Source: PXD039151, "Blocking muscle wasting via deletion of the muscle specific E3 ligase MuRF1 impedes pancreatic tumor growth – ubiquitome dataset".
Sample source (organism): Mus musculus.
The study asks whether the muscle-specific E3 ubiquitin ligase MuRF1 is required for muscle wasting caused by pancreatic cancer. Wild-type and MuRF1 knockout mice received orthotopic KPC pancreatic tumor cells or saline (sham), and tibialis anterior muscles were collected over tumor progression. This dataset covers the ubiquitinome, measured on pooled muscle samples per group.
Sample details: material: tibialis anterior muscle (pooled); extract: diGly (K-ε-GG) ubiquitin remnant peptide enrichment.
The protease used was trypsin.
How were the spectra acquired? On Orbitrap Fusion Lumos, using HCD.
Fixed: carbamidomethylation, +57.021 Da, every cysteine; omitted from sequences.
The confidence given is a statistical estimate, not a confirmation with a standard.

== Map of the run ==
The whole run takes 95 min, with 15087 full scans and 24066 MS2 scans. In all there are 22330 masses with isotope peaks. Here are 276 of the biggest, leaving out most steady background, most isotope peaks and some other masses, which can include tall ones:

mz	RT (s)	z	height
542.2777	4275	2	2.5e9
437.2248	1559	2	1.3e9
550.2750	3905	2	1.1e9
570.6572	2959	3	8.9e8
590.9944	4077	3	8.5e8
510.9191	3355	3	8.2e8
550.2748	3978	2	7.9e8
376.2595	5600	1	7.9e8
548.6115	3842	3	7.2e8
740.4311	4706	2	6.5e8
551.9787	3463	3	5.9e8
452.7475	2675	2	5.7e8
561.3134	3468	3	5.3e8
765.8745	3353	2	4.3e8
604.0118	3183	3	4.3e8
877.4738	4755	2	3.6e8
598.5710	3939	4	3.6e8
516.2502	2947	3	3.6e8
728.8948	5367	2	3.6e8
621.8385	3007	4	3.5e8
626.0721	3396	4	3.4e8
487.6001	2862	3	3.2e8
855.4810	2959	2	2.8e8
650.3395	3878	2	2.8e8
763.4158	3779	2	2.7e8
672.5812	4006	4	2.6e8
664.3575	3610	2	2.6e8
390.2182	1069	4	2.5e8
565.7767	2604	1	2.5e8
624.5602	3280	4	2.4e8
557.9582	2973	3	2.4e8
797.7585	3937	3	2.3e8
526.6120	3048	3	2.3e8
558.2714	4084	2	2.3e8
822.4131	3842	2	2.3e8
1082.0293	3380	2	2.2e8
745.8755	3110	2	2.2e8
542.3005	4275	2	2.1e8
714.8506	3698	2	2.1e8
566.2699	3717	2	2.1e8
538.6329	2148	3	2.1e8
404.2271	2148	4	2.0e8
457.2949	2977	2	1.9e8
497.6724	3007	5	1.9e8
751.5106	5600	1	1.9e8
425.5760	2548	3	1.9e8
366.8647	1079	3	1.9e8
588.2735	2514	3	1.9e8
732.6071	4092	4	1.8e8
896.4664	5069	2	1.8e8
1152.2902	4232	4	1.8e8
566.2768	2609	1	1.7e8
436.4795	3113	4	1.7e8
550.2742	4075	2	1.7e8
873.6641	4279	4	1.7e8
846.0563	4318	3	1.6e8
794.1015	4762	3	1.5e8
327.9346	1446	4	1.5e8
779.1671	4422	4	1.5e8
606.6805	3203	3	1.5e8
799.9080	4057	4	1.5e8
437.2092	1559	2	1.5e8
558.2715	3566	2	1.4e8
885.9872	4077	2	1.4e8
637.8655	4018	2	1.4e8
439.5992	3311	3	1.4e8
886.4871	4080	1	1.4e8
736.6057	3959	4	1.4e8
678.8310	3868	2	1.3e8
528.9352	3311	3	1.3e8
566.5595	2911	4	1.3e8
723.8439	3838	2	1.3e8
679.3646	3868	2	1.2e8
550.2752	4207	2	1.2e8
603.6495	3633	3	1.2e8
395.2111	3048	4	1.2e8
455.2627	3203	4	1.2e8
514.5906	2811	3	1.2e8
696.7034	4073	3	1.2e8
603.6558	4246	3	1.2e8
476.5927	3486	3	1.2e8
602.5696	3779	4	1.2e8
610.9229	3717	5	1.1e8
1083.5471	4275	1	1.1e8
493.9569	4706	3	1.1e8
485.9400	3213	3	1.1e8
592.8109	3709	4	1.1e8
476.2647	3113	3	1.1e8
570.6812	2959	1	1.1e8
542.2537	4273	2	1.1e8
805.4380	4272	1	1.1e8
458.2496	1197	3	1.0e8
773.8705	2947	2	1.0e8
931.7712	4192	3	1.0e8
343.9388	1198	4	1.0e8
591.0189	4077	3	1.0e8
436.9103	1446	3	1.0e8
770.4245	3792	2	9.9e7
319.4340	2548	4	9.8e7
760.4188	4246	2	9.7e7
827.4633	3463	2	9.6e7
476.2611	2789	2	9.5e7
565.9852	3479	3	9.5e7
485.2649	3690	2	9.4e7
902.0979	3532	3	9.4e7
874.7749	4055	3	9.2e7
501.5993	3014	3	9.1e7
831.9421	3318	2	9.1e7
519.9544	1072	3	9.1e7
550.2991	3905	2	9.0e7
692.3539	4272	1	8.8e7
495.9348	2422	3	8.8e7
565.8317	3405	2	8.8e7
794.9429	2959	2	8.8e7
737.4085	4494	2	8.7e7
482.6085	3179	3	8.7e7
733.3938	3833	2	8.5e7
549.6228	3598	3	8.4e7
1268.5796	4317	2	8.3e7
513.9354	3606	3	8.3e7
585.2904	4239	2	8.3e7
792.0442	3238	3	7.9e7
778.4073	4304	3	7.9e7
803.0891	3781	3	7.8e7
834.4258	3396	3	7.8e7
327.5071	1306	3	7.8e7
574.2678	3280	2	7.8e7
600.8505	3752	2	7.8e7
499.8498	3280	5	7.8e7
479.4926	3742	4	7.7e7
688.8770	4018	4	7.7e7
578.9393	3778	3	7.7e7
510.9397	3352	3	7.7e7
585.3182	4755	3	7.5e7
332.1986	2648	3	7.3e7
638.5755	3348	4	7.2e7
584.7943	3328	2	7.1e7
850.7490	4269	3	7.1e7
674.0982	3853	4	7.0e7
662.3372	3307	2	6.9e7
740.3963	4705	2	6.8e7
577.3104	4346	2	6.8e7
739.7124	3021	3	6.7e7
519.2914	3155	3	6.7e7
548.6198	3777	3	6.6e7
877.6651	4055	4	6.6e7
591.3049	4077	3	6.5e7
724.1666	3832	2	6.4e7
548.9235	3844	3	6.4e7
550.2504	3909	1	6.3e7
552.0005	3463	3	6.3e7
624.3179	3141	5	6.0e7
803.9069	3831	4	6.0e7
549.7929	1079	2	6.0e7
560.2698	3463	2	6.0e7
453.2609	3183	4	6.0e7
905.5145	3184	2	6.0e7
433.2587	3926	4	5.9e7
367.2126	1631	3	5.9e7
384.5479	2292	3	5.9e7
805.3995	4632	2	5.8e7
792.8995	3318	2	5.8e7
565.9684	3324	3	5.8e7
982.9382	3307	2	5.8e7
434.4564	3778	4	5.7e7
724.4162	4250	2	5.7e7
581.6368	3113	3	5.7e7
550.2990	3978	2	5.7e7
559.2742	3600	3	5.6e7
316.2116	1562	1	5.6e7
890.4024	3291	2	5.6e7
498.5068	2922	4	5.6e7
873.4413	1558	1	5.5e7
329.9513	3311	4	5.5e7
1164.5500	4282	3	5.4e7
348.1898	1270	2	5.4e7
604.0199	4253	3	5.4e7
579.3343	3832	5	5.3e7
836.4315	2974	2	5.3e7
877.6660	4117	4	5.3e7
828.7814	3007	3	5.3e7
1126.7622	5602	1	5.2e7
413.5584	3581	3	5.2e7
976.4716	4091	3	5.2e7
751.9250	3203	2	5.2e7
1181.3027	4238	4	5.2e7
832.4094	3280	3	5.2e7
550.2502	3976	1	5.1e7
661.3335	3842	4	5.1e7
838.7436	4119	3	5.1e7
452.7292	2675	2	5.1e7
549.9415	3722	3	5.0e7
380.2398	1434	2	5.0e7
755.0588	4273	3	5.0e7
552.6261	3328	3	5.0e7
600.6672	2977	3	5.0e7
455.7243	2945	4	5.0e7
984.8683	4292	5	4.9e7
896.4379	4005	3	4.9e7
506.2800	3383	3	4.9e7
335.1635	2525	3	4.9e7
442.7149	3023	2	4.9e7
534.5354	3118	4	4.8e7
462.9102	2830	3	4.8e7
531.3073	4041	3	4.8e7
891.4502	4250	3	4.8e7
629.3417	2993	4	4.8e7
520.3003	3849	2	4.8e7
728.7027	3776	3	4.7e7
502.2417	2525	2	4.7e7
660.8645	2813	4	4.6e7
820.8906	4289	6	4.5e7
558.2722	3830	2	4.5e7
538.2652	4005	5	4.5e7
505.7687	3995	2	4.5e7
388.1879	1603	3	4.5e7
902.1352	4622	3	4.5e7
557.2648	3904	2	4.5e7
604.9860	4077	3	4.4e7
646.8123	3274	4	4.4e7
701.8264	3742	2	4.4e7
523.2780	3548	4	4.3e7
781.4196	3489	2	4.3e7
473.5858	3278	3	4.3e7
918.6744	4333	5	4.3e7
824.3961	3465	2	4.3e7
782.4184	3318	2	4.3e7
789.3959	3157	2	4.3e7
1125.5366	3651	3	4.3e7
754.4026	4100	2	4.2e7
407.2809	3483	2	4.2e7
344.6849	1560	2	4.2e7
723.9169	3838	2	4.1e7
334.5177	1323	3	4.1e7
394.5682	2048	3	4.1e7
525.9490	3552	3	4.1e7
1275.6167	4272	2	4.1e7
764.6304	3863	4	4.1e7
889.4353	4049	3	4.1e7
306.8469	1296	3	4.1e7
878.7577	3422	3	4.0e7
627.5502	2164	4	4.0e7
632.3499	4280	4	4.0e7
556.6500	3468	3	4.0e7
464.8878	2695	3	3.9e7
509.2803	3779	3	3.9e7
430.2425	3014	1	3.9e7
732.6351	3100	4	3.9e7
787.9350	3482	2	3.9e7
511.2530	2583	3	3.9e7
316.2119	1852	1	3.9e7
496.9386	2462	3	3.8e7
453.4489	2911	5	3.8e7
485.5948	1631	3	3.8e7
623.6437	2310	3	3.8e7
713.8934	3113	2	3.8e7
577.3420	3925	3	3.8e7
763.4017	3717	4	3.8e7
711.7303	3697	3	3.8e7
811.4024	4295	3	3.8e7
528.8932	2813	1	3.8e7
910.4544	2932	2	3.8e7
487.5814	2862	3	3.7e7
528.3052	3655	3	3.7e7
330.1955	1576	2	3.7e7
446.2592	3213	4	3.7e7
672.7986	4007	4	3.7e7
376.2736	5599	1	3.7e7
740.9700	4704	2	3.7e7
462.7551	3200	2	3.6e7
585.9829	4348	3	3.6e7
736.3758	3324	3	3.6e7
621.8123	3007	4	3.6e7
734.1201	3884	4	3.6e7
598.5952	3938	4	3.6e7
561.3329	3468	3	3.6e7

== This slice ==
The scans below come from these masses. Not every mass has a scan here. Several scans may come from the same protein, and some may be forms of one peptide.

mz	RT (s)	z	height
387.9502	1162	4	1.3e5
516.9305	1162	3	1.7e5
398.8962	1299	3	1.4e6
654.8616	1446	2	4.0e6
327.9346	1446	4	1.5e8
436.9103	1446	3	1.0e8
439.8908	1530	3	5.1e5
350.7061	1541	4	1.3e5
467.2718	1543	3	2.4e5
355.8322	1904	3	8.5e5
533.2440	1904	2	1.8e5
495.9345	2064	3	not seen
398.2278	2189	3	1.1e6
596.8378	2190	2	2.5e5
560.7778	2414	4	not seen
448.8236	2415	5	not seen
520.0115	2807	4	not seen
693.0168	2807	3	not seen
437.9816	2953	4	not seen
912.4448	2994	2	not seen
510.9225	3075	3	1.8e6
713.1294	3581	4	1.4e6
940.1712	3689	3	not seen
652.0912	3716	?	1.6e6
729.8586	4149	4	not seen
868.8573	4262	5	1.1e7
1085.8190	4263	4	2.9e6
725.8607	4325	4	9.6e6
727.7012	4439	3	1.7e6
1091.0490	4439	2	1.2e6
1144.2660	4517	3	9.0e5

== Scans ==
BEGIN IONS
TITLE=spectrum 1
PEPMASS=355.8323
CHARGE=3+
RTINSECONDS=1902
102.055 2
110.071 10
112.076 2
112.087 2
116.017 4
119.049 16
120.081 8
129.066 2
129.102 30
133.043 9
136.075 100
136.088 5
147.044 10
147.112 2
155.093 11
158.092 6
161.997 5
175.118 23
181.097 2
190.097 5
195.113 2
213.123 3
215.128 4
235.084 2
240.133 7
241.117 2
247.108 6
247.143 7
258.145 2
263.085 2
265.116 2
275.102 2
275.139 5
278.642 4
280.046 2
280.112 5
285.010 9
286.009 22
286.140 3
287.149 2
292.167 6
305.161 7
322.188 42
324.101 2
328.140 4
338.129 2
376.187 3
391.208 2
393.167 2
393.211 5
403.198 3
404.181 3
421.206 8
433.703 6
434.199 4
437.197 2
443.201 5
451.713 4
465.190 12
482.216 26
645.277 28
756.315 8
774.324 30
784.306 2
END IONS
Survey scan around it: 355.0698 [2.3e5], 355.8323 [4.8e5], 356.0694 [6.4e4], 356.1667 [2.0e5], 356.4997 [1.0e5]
Peak assignments: imm Y at 136.075; y2 at 322.188; y5 at 774.324; y4 at 645.277; y3 at 482.216; y1 at 175.118; y3-NH3 at 465.190; imm C(cam) at 133.043; y5-H2O at 756.315; b3 at 421.206; imm F at 120.081; y2-NH3 at 305.161; int KE-H2O at 240.133; y1-NH3 at 158.092; b2 at 292.167; b2-NH3 at 275.139; y6-NH3++ at 443.201; a3 at 393.211; y6++ at 451.713; b3-NH3 at 404.181; b3-H2O at 403.198; int KE at 258.145; imm E at 102.055; imm R-NH3 at 112.087; int YC at 324.101
Peptide: YKEYCFR (0.99)

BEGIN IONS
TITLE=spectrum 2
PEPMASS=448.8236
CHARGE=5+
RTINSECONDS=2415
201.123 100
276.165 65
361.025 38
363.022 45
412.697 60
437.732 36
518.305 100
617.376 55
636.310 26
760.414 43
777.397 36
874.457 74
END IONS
Peak assignments: y3 at 518.305; y6 at 874.457; y2 at 276.165; y4 at 617.376; y6++ at 437.732; y5 at 777.397
Peptide: ADLGDWHKVNTEPCVK(+114.04)TR (0.90)

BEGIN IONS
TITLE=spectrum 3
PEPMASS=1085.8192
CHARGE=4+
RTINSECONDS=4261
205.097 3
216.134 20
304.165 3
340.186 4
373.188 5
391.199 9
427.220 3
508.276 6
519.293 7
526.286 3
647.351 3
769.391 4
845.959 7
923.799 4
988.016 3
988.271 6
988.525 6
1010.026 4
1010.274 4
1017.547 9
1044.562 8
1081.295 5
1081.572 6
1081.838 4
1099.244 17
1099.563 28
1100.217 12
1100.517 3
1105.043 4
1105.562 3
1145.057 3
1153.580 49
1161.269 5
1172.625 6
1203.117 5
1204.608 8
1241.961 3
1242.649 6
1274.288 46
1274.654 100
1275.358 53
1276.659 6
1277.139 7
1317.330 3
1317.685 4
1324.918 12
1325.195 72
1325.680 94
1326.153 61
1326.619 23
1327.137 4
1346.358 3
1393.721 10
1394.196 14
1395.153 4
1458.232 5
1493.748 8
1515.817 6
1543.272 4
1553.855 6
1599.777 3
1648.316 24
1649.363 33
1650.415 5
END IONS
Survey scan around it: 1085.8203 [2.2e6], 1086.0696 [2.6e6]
Peak assignments: y24++ at 1325.195; y21++ at 1153.580; y30+++ at 1099.244; y25++ at 1393.721; b19++ at 1017.547; b4 at 391.199; y27++ at 1493.748; b10 at 1044.562; b16++ at 845.959; b5 at 519.293; b15 at 1553.855; y23++ at 1276.659; precursor-NH3++++ at 1081.295; y32+++ at 1161.269; b4-H2O at 373.188; y22++ at 1203.117; y26++ at 1458.232; y21+++ at 769.391; int PLE at 340.186; y20++ at 1105.043; y28++ at 1543.272; int PLESV at 526.286; int PIVAEH at 647.351; y34+++ at 1241.961; y14 at 1599.777; b3 at 304.165; int PLES at 427.220; b2 at 205.097; y21-NH3++ at 1145.057
Peptide: FGVSKPLESVPIVAEHPFVPPSAPTRPEVYYVSANAMSIR at M+1 (0.90)

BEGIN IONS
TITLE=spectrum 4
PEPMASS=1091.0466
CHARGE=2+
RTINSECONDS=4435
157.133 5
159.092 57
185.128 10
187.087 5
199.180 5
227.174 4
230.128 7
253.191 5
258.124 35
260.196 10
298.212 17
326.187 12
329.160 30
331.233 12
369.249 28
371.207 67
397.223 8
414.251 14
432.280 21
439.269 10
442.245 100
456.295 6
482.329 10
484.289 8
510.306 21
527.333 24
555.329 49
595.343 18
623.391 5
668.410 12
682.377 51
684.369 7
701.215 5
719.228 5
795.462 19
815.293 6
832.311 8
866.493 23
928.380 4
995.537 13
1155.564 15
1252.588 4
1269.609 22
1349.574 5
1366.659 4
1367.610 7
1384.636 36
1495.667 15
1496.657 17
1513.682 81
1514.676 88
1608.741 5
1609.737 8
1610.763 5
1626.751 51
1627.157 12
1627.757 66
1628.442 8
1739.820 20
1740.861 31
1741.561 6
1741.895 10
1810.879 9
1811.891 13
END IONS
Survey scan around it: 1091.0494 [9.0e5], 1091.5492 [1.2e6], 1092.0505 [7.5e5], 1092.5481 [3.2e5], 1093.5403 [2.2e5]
Peak assignments: b4 at 442.245; y13 iso1 at 1514.676; y13 at 1513.682; b3 at 371.207; y14 iso1 at 1627.757; imm W at 159.092; y6 at 682.377; y14 at 1626.751; b5 at 555.329; y12 at 1384.636; int AW at 258.124; int AWA at 329.160; a5 at 527.333; y8 at 866.493; y11 at 1269.609; y4 at 432.280; y7 at 795.462; y5 at 595.343; y13-NH3 at 1496.657; int ALI at 298.212; y10 at 1155.564; y13-H2O at 1495.667; a4 at 414.251; y16 iso1 at 1811.891; y9 at 995.537; b6 at 668.410; y3 at 331.233; b2 at 185.128; y2 at 260.196; y16 at 1810.879; int WALI at 484.289; y14-NH3 at 1609.737; int AW-CO at 230.128; y12-NH3 at 1367.610; a2 at 157.133; y14-H2O at 1608.741; int LI-CO at 199.180; y11-NH3 at 1252.588; int LI at 227.174
Peptide: LAWALIEDNCEALSYTAIK (0.99)

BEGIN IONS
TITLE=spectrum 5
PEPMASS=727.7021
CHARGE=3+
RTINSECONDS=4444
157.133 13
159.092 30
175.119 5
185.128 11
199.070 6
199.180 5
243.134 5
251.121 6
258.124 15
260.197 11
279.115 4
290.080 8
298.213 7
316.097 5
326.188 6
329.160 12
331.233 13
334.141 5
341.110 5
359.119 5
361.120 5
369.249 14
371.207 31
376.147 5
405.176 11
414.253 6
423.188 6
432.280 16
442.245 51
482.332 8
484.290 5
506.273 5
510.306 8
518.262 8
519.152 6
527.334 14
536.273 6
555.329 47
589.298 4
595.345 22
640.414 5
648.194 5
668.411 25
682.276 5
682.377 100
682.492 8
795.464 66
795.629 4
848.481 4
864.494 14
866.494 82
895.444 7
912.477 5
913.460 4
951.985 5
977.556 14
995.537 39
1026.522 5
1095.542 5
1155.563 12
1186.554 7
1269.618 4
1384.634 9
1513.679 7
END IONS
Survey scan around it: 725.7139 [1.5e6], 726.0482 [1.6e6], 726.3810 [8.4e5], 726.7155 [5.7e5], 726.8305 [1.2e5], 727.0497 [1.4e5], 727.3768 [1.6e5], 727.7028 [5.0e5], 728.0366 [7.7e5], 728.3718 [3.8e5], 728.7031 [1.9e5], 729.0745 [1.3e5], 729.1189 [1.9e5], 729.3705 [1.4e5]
Same neutral mass as scan 4, in a different charge state and at about the same time. Recurring here: that scan's y6, y7, y8, y9, y10, y11, y12 and y13.
Peak assignments: y6 at 682.377; y8 at 866.494; y7 at 795.464; b4 at 442.245; b5 at 555.329; y9 at 995.537; b3 at 371.207; imm W at 159.092; b6 at 668.411; y5 at 595.345; y4 at 432.280; int AW at 258.124; a5 at 527.334; a2 at 157.133; y3 at 331.233; y10 at 1155.563; int AWA at 329.160; b2 at 185.128; y2 at 260.197; y12 at 1384.634; int CE at 290.080; y13 at 1513.679; int ALI at 298.213; b10 at 1186.554; int SYTA at 423.188; int EDNC at 519.152; b8 at 912.477; b9 at 1026.522; int EDN-H2O at 341.110; int EDN at 359.119; int IE at 243.134; int WALI at 484.290; a6 at 640.414; int CEA at 361.120; y8-H2O at 848.481; y11 at 1269.618
Peptide: LAWALIEDNCEALSYTAIK (0.99)

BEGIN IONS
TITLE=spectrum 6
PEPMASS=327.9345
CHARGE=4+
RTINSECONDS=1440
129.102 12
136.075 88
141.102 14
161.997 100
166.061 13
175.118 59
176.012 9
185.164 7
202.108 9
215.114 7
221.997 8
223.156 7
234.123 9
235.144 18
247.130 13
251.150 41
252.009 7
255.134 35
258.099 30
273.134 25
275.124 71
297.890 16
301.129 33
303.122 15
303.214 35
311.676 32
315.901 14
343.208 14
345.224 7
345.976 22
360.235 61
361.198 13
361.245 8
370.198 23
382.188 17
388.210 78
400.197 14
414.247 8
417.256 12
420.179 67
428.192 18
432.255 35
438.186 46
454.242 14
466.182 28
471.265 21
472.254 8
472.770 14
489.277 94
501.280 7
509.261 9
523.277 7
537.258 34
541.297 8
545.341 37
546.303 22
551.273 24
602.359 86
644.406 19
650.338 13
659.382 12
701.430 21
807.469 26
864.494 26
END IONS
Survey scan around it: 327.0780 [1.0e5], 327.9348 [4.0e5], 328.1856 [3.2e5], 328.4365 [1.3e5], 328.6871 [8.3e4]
Peak assignments: imm Y at 136.075; b3 at 388.210; y1 at 175.118; int HHY at 438.186; b2 at 251.150; int HHYV at 537.258; b4 at 551.273; b3-H2O at 370.198; y3 at 546.303; int HYV at 400.197; b5 at 650.338; y2 at 417.256; y4 at 659.382; a4 at 523.277; a2 at 223.156
Peptide: IHHYVIEK(+114.04)R (0.99)

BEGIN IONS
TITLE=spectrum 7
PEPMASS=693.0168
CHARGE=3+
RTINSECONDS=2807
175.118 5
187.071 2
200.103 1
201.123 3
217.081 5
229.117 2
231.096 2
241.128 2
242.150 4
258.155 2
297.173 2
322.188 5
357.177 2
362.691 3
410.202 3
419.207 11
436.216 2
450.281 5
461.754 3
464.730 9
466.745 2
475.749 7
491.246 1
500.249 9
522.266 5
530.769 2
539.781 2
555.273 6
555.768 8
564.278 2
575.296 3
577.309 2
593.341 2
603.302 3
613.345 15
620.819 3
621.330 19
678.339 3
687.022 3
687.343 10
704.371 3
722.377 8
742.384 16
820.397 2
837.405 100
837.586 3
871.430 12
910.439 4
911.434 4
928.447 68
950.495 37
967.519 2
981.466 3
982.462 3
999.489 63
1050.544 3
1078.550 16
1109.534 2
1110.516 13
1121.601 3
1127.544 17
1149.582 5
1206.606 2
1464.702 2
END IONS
Peak assignments: b7 at 837.405; y7 at 928.447; y8 at 999.489; b8 at 950.495; b5 at 621.330; y9 at 1127.544; y5 at 742.384; b9 at 1078.550; y4 at 613.345; y9-NH3 at 1110.516; y6 at 871.430; b7++ at 419.207; precursor-NH3+++ at 687.343; y8++ at 500.249; y7++ at 464.730; b6 at 722.377; y9-NH3++ at 555.768; b8++ at 475.749; y9-H2O++ at 555.273; y3 at 450.281; y1 at 175.118; b4 at 522.266; y2 at 322.188; b10 at 1149.582; int TD at 217.081; y7-NH3 at 911.434; y15++ at 910.439; int LQ at 242.150; y11++ at 678.339; y8-NH3 at 982.462; int TV at 201.123; y5-H2O++ at 362.691; y10++ at 620.819; b10++ at 575.296; precursor-H2O+++ at 687.022; b7-H2O++ at 410.202; y8-H2O at 981.466; b6-H2O at 704.371; y9++ at 564.278; b13 at 1464.702; b2-NH3 at 241.128; b9++ at 539.781; b2 at 258.155; int GE at 187.071; b11 at 1206.606; y9-H2O at 1109.534; b9-H2O++ at 530.769; int DL at 229.117; b7-NH3 at 820.397; y6++ at 436.216; b8-H2O++ at 466.745; int DLQ at 357.177; a5 at 593.341; y8-H2O++ at 491.246; int QA at 200.103
Peptide: TRYTVTDLQAGEEYKFR (0.99)

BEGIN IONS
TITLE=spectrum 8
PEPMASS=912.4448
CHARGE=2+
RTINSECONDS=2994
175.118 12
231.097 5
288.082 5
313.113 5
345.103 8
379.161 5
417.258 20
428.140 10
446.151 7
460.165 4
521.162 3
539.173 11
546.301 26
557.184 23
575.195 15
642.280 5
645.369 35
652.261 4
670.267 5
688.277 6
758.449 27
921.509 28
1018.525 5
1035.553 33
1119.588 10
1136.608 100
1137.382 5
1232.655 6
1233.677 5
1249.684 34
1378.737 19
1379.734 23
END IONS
Peak assignments: y8 at 1136.608; y4 at 645.369; y9 at 1249.684; y7 at 1035.553; y6 at 921.509; y5 at 758.449; y3 at 546.301; y10 iso1 at 1379.734; b6-H2O at 557.184; y2 at 417.258; y10 at 1378.737; b6 at 575.195; y1 at 175.118; y8-NH3 at 1119.588; b5-H2O at 428.140; b4 at 345.103; b5 at 446.151; b7 at 688.277; y9-NH3 at 1232.655; b7-H2O at 670.267; int TE at 231.097; y7-NH3 at 1018.525; int TNY at 379.161; b3 at 288.082
Peptide: DDGGTEITNYIVEK(+114.04)R (0.99)

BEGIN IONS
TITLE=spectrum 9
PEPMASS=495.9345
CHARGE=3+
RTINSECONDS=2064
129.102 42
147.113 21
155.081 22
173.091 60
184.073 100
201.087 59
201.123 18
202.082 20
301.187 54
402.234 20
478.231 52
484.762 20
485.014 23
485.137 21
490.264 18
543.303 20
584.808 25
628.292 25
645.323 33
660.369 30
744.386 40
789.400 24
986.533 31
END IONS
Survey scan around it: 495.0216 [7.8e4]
Peak assignments: a2 at 173.091; b2 at 201.087; y3 at 301.187; y1-H2O at 129.102; y7 at 744.386; y6 at 645.323; y8 at 986.533; y6-NH3 at 628.292; int PG at 155.081; y1 at 147.113; y4 at 402.234; y8-H2O++ at 484.762; y9++ at 543.303; precursor-NH3+++ at 490.264; int VT at 201.123
Peptide: AEVTVK(+114.04)VQDTPGK (0.99)

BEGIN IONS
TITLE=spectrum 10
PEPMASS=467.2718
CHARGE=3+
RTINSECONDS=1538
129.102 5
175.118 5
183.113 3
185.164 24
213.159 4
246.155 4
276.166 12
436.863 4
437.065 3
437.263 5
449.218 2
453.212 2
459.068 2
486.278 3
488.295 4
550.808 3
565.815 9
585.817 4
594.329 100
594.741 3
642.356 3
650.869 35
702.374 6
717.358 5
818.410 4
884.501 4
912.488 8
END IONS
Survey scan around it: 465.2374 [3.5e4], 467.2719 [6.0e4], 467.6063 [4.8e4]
Peak assignments: y9++ at 594.329; y10++ at 650.869; a2 at 185.164; y2 at 276.166; y6 at 702.374; y1 at 175.118; b2 at 213.159; y9-NH3++ at 585.817; y8++ at 550.808; y10-NH3++ at 642.356; int SK(+114.04)R at 486.278
Peptide: VISK(+114.04)RPISETR (0.99)

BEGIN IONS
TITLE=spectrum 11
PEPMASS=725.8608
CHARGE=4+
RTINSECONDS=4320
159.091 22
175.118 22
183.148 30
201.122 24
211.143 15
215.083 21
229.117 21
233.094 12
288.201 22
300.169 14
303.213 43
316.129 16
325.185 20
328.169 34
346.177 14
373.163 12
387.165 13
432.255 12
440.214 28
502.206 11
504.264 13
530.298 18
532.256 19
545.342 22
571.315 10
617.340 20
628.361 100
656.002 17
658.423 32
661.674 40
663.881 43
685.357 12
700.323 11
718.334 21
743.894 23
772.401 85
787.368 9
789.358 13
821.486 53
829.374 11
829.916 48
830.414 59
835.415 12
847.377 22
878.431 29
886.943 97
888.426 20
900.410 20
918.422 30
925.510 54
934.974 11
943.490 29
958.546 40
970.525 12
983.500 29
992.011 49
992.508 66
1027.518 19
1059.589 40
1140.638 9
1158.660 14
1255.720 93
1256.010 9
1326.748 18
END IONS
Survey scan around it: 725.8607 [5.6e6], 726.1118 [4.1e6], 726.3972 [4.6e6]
Peak assignments: y10++ at 628.361; y15++ at 886.943; y10 at 1255.720; y13++ at 772.401; y17++ iso1 at 992.508; y14++ iso1 at 830.414; y6 at 821.486; y17++ at 992.011; y14++ at 829.916; y11++ at 663.881; y2 at 303.213; y7 at 958.546; y8 at 1059.589; y17+++ at 661.674; b3-H2O at 328.169; y5 at 658.423; b7 at 918.422; int PL-CO at 183.148; y15-NH3++ at 878.431; y17-NH3++ at 983.500; y16++ at 943.490; int PLND at 440.214; int VT at 201.122; y12++ at 743.894; imm W at 159.091; y1 at 175.118; y4 at 545.342; b6 at 847.377; b2-H2O at 215.083; b5 at 718.334; int PLN at 325.185; b7-H2O at 900.410; b4 at 532.256; y18++ at 1027.518; y8++ at 530.298; y11 at 1326.748; int WE at 316.129; int PL at 211.143; b3 at 346.177; y9 at 1158.660; int LW at 300.169; int WEA at 387.165; a4 at 504.264; int WW at 373.163; y3 at 432.255; y18+++ at 685.357; b2 at 233.094; int WWE at 502.206; b6-H2O at 829.374; b5-H2O at 700.323; y16-NH3++ at 934.974; y9-NH3++ at 571.315; y9-H2O at 1140.638
Peptide: MTLWWEAPLNDGCAPVTHYIIEKR (0.99)

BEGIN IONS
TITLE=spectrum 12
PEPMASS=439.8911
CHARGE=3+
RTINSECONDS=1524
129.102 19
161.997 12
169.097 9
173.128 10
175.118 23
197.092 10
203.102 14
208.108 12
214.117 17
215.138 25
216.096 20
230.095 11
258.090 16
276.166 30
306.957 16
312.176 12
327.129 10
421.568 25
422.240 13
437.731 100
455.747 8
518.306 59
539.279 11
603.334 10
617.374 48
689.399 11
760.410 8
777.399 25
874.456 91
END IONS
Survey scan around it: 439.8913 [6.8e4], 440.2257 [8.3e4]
Compared with scan 2, the neutral mass is about 922.43 Da lighter. Shared peaks include scan 2's y2, y3, y4, y5, y6 and y6++.
Peak assignments: y6++ at 437.731; y6 at 874.456; y3 at 518.306; y4 at 617.374; y2 at 276.166; y5 at 777.399; y1 at 175.118; int NT at 216.096; b2 at 214.117; int PC at 258.090; int PC-CO at 230.095; b2-NH3 at 197.092
Peptide: VNTEPCVK(+114.04)TR (0.99)

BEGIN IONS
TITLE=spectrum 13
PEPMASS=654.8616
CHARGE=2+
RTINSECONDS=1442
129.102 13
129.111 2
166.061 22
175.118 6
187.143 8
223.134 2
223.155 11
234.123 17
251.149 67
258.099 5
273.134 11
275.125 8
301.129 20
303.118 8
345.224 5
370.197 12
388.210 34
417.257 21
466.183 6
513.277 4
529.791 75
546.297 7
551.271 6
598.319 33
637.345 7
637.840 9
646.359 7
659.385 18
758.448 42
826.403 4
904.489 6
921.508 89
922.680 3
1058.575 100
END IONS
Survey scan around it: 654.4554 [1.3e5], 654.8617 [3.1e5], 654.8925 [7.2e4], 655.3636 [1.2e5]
The same neutral mass as scan 6, in a different charge state and at about the same time. Recurring here: that scan's b2, b3, b4, y1, y2, y3 and y4.
Peak assignments: y7 at 1058.575; y6 at 921.508; y7++ at 529.791; b2 at 251.149; y5 at 758.448; b3 at 388.210; y8++ at 598.319; y2 at 417.257; int HY at 301.129; y4 at 659.385; b3-H2O at 370.197; a2 at 223.155; int HY-CO at 273.134; int HH at 275.125; y3 at 546.297; precursor-NH3++ at 646.359; y1 at 175.118; b4 at 551.271; y6-NH3 at 904.489; int HYVI at 513.277
Peptide: IHHYVIEK(+114.04)R (0.99)

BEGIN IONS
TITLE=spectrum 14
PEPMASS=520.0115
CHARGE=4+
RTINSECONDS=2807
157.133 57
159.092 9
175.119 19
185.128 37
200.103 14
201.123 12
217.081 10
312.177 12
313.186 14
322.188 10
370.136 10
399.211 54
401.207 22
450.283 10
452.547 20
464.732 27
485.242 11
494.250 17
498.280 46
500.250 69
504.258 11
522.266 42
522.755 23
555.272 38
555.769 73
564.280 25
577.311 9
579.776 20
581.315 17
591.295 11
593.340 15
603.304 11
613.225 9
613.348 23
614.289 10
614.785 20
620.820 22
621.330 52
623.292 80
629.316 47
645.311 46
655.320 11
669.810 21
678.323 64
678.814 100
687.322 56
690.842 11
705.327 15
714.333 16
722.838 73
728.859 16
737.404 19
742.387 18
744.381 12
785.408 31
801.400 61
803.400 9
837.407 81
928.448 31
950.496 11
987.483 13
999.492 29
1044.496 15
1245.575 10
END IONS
Same neutral mass as scan 7, at another charge and at about the same time. The peaks in common include scan 7's y5, y7, y7++, y8, y8++, y9++, y10++ and y11++.
Peak assignments: b7 at 837.407; y9-NH3++ at 555.769; y8++ at 500.250; y11++ at 678.323; b5 at 621.330; b4 at 522.266; y9-H2O++ at 555.272; y7 at 928.448; y8 at 999.492; y7++ at 464.732; y9++ at 564.280; y4 at 613.348; y10++ at 620.820; y11-NH3++ at 669.810; y1 at 175.119; y5 at 742.387; y12++ at 728.859; a5 at 593.340; b4-H2O at 504.258; b8 at 950.496; y2 at 322.188; y3 at 450.283
Peptide: TRYTVTDLQAGEEYKFR (0.90)
Looks chimeric with: LAQSNGWGVM(+15.99)VSHR, 3+, precursor 519.92. Ions: b2 at 185.128; y2 at 312.177; b3 at 313.186; y3 at 399.211; y4 at 498.280; y5 at 645.311; y6 at 744.381; y7 at 801.400; y8 at 987.483; y11 at 1245.575

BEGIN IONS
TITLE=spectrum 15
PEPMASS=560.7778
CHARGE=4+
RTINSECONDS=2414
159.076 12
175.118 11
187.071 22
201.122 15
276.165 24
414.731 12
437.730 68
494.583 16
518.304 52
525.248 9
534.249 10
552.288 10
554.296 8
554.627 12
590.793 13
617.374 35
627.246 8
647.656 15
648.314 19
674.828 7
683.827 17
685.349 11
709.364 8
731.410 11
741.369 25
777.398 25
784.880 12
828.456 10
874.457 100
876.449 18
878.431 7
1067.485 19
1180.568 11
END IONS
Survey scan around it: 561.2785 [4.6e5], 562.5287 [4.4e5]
Same neutral mass as scan 2, in a different charge state and at about the same time. The peaks in common include that scan's y2, y3, y4, y5, y6 and y6++.
Peak assignments: y6 at 874.457; y6++ at 437.730; y3 at 518.304; y4 at 617.374; y5 at 777.398; y2 at 276.165; b2 at 187.071; b12++ at 683.827; y15+++ at 647.656; a2 at 159.076; y16+++ at 685.349; y1 at 175.118
Peptide: ADLGDWHKVNTEPCVK(+114.04)TR (0.90)

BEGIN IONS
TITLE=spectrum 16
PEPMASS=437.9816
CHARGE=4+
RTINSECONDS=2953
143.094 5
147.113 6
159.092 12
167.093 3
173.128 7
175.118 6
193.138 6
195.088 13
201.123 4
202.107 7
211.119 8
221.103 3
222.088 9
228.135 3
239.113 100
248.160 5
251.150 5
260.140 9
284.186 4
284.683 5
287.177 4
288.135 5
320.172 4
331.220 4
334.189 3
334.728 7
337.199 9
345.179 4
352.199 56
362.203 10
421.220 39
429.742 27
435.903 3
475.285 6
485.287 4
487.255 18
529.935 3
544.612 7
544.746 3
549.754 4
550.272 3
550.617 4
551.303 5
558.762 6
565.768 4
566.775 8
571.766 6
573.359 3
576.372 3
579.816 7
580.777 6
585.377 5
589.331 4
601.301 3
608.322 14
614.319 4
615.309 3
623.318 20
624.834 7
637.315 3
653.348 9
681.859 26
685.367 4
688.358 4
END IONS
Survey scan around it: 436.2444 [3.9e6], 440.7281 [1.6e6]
Peak assignments: y7++ at 429.742; y10++ at 681.859; y8++ at 487.255; y9++ at 608.322; imm W at 159.092; a2 at 173.128; y1 at 175.118; b2 at 201.123; y12+++ at 550.617; y2 at 331.220; y5-NH3 at 685.367; y4++ at 287.177
Peptide: VTWFK(+114.04)DGVEIERR (0.99)

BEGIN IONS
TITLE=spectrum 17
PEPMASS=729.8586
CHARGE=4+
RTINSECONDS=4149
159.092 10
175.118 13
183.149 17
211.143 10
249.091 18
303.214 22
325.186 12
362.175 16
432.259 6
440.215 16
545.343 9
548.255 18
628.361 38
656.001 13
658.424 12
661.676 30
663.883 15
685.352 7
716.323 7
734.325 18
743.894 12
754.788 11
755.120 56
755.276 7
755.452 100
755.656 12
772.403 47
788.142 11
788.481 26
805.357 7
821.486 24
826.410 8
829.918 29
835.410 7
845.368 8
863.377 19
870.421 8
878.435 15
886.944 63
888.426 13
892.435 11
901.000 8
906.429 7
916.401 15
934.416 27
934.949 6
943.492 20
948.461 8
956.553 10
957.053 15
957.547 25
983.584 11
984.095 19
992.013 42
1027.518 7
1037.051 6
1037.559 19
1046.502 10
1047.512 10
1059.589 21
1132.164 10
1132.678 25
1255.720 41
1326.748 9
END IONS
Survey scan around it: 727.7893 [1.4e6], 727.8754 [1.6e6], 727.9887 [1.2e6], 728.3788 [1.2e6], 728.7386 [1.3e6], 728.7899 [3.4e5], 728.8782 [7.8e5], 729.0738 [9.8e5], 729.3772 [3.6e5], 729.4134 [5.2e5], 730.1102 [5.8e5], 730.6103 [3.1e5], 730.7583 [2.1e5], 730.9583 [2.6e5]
Compared with scan 11, the neutral mass is about 15.99 Da heavier. The peaks in common include scan 11's y13++, y14++, y15++, y16++, y17++, y17+++, y18++ and y18+++. Moved by the same mass: that scan's b2 to 249.091, b3 to 362.175, b4 to 548.255, b5 to 734.325, b6 to 863.377.
Peak assignments: y15++ at 886.944; y13++ at 772.403; y17++ at 992.013; y10 at 1255.720; y10++ at 628.361; y17+++ at 661.676; y14++ at 829.918; b7 at 934.416; y6 at 821.486; y2 at 303.214; y8 at 1059.589; y16++ at 943.492; b6 at 863.377; b2 at 249.091; b5 at 734.325; b4 at 548.255; int PL-CO at 183.149; int PLND at 440.215; b3 at 362.175; y15-NH3++ at 878.435; y11++ at 663.883; b7-H2O at 916.401; y1 at 175.118; y5 at 658.424; y12++ at 743.894; int PLN at 325.186; int PL at 211.143; imm W at 159.092; y4 at 545.343; y11 at 1326.748; b7-CH4SO at 870.421; b6-H2O at 845.368; y18+++ at 685.352; b5-H2O at 716.323; y18++ at 1027.518; y3 at 432.259
Peptide: M(+15.99)TLWWEAPLNDGCAPVTHYIIEKR (0.99)

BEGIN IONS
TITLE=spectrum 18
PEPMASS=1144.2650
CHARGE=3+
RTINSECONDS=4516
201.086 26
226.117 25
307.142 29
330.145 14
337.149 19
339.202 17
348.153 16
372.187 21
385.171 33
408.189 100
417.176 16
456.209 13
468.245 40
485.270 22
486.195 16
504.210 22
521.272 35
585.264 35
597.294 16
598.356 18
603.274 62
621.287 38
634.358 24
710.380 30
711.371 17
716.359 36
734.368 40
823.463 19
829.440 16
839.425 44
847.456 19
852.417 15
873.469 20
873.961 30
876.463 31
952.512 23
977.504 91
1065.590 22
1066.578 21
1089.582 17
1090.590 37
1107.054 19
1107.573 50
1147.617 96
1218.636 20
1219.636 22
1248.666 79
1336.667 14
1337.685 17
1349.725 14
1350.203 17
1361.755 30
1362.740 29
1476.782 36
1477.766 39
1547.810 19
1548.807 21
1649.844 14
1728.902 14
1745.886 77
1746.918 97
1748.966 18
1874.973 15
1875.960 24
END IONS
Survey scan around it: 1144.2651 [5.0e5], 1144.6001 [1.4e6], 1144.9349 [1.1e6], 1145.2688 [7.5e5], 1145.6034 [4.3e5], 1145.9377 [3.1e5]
Peak assignments: y3 at 408.189; y10 at 1147.617; y8 at 977.504; y11 at 1248.666; y16 at 1745.886; b6-H2O at 603.274; b7 at 734.368; int EPQI at 468.245; b6 at 621.287; y9 at 1090.590; b7-H2O at 716.359; y13 at 1476.782; y4 at 521.272; int PTAD at 385.171; y7 at 876.463; y12 at 1361.755; y2 at 307.142; b2 at 201.086; int PQ at 226.117; y5 at 634.358; b10 iso1 at 1219.636; int IK(+114.04)E at 485.270; b5-H2O at 504.210; y14 iso1 at 1548.807; int K(+114.04)E at 372.187; b10 at 1218.636; y16++ at 873.469; y14 at 1547.810; b8 at 847.456; int IIK(+114.04)E at 598.356; int PQI at 339.202; b9 at 1089.582; b4-H2O at 417.176; int K(+114.04)EPQ at 597.294; b3 at 348.153; b8-H2O at 829.440; y17 at 1874.973; b3-H2O at 330.145; y16-NH3 at 1728.902
Peptide: EAFSSVIIK(+114.04)EPQIEPTADLTGITNQLITCK (0.99)

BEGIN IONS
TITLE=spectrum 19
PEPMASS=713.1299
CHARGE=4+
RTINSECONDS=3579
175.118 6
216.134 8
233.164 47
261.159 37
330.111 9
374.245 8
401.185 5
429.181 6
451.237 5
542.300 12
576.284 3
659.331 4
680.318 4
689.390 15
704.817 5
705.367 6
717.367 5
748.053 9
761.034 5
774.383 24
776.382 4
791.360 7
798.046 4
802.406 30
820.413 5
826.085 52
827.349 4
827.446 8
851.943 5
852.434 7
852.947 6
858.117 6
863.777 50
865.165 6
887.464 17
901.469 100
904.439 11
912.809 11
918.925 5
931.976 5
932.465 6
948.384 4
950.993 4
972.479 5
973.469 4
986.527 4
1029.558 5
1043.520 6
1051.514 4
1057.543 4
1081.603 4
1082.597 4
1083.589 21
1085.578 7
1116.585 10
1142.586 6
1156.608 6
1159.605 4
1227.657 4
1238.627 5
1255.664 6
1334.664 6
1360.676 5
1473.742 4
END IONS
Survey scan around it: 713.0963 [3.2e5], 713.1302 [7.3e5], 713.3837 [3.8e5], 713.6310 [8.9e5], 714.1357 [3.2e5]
Peak assignments: y8 at 901.469; y22+++ at 826.085; y23+++ at 863.777; a2 at 233.164; b2 at 261.159; y21+++ at 802.406; y6 at 689.390; y24+++ at 912.809; y10 at 1116.585; y20+++ at 748.053; int SK at 216.134; b3 at 374.245; y1 at 175.118; y19+++ at 705.367; y11 at 1334.664; y9 at 1029.558; y15++ at 851.943; y12++ at 717.367; y8++ at 451.237; y22++ at 1238.627; y17++ at 950.993; b11-NH3 at 1227.657; y11-NH3++ at 659.331; b7-NH3 at 776.382; y19++ at 1057.543
Peptide: LFIAYQGRPTPTAVW(+31.99)SKPDSNLSIR (0.90)

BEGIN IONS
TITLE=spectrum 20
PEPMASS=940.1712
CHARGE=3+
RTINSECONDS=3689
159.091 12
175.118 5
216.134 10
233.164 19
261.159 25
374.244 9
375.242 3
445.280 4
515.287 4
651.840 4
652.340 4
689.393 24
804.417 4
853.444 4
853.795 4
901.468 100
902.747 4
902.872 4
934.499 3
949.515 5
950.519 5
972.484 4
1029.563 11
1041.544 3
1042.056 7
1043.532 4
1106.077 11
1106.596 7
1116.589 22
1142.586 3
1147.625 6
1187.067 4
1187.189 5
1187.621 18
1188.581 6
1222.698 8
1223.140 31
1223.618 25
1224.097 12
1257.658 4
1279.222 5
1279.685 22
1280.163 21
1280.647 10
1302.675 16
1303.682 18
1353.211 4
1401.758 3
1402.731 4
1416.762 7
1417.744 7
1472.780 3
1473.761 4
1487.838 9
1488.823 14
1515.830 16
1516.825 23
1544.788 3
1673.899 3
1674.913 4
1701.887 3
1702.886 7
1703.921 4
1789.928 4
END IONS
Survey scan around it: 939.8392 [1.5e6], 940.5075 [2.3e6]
Peak assignments: no ion series assigned
Peptide: unassigned

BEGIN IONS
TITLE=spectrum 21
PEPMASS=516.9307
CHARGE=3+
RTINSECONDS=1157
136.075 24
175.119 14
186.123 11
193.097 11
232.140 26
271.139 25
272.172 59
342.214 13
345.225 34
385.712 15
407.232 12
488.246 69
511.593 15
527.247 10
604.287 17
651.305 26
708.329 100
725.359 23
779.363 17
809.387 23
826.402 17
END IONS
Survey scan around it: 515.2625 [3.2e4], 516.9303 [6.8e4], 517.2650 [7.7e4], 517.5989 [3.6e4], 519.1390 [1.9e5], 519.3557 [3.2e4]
Peak assignments: y6 at 708.329; y4 at 488.246; y2 at 272.172; y5 at 651.305; imm Y at 136.075; y12++ at 725.359; y7 at 779.363; y11++ at 604.287; b6++ at 385.712; y1 at 175.119; b2 at 342.214
Peptide: VK(+114.04)AKNDAGYSEPR (0.98)

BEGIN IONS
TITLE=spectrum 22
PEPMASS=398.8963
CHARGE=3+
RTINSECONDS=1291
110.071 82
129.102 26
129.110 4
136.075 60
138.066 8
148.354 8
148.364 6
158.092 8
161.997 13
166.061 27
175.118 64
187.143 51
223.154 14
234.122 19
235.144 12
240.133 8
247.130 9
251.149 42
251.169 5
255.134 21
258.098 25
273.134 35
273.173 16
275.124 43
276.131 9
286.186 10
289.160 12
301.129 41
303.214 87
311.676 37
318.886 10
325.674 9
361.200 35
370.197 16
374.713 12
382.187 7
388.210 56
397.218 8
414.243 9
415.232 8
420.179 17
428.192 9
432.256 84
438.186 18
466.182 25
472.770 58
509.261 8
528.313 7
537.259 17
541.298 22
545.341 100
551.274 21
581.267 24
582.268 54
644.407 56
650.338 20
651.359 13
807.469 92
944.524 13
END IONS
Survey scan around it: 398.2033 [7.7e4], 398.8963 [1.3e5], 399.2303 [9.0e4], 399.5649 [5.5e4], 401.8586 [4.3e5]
Compared with scan 13, this peptide measures about 114.04 Da lighter. Recurring here: that scan's b2, b3, b4 and y1. Shifted by that mass: scan 13's y2 to 303.214, y3 to 432.256, y4 to 545.341, y5 to 644.407, y6 to 807.469.
Peak assignments: y4 at 545.341; y6 at 807.469; y2 at 303.214; y3 at 432.256; imm H at 110.071; y1 at 175.118; imm Y at 136.075; y7++ at 472.770; b3 at 388.210; y5 at 644.407; int HH at 275.124; b2 at 251.149; int HY at 301.129; y8+++ at 361.200; int HY-CO at 273.134; y8++ at 541.298; b4 at 551.274; b5 at 650.338; int HHY at 438.186; int HHYV at 537.259; y4++ at 273.173; b3-H2O at 370.197; a2 at 223.154; y7 at 944.524; y2-NH3 at 286.186; y3-H2O at 414.243; int HH-CO at 247.130; b5++ at 325.674; y1-NH3 at 158.092; y3-NH3 at 415.232; y4-NH3 at 528.313
Peptide: IHHYVIEKR (0.99)

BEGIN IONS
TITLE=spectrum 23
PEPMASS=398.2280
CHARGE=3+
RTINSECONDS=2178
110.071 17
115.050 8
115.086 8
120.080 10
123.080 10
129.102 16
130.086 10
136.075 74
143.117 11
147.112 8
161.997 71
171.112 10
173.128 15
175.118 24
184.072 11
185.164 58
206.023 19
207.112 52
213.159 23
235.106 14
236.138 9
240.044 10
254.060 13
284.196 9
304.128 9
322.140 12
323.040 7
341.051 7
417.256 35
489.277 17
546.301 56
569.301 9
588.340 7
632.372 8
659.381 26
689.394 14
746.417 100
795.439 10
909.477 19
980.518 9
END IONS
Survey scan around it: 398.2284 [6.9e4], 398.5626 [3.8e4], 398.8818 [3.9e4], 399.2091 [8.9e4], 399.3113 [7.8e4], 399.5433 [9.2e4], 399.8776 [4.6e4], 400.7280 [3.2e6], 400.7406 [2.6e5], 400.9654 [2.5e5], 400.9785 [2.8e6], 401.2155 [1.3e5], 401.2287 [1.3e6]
Peak assignments: y5 at 746.417; imm Y at 136.075; a2 at 185.164; y3 at 546.301; int AY-CO at 207.112; y2 at 417.256; y4 at 659.381; y1 at 175.118; b2 at 213.159; y6 at 909.477; int AY at 235.106; int AYS at 322.140; int VA-CO at 143.117; int VA at 171.112; int AYS-H2O at 304.128; b3 at 284.196; y7 at 980.518
Peptide: IVAYSIEK(+114.04)R (0.99)

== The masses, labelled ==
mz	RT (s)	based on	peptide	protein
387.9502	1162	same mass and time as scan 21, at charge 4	VK(+114.04)AKNDAGYSEPR	Ttn
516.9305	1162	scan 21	VK(+114.04)AKNDAGYSEPR	Ttn
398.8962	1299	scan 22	IHHYVIEKR	Ttn
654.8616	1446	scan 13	IHHYVIEK(+114.04)R	Ttn
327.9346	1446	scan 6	IHHYVIEK(+114.04)R	Ttn
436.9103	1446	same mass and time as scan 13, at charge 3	IHHYVIEK(+114.04)R	Ttn
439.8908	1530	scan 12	VNTEPCVK(+114.04)TR	Ttn
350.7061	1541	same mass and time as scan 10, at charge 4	VISK(+114.04)RPISETR	Ttn
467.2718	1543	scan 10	VISK(+114.04)RPISETR	Ttn
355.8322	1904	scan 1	YKEYCFR	Ttn
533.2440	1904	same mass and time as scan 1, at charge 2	YKEYCFR	Ttn
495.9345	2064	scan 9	AEVTVK(+114.04)VQDTPGK	Ttn
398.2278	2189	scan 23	IVAYSIEK(+114.04)R	Ttn
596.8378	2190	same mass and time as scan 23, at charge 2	IVAYSIEK(+114.04)R	Ttn
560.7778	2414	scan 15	ADLGDWHKVNTEPCVK(+114.04)TR	Ttn
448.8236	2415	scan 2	ADLGDWHKVNTEPCVK(+114.04)TR	Ttn
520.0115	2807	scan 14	TRYTVTDLQAGEEYKFR	Ttn
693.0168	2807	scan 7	TRYTVTDLQAGEEYKFR	Ttn
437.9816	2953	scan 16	VTWFK(+114.04)DGVEIERR	Ttn
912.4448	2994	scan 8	DDGGTEITNYIVEK(+114.04)R	Ttn
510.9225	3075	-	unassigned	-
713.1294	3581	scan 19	LFIAYQGRPTPTAVW(+31.99)SKPDSNLSIR	Ttn
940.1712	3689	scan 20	unassigned	-
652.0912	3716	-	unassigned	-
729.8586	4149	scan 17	M(+15.99)TLWWEAPLNDGCAPVTHYIIEKR	Ttn
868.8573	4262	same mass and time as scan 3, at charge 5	FGVSKPLESVPIVAEHPFVPPSAPTRPEVYYVSANAMSIR at M+1	Ttn
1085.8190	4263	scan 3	FGVSKPLESVPIVAEHPFVPPSAPTRPEVYYVSANAMSIR at M+1	Ttn
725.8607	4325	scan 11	MTLWWEAPLNDGCAPVTHYIIEKR	Ttn
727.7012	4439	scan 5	LAWALIEDNCEALSYTAIK	Ttn
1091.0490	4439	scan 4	LAWALIEDNCEALSYTAIK	Ttn
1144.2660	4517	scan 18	EAFSSVIIK(+114.04)EPQIEPTADLTGITNQLITCK	Ttn

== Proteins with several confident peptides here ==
- Scans 1, 2, 3, 4, 5, 6, 7, 8, 9, 10, 11, 12, 13, 14, 15, 16, 17, 18, 19, 21, 22 and 23: 16 peptides of Titin (Ttn, A2ASS6). These scans cover residues 29675-29683, 29779-29791, 29831-29843, 29858-29881, 29886-29904, 29990-30000, 30084-30116, 30166-30190, 30269-30277, 30407-30449, 30556-30570, 30597-30603 and 30610-30649 of its 35213 residues.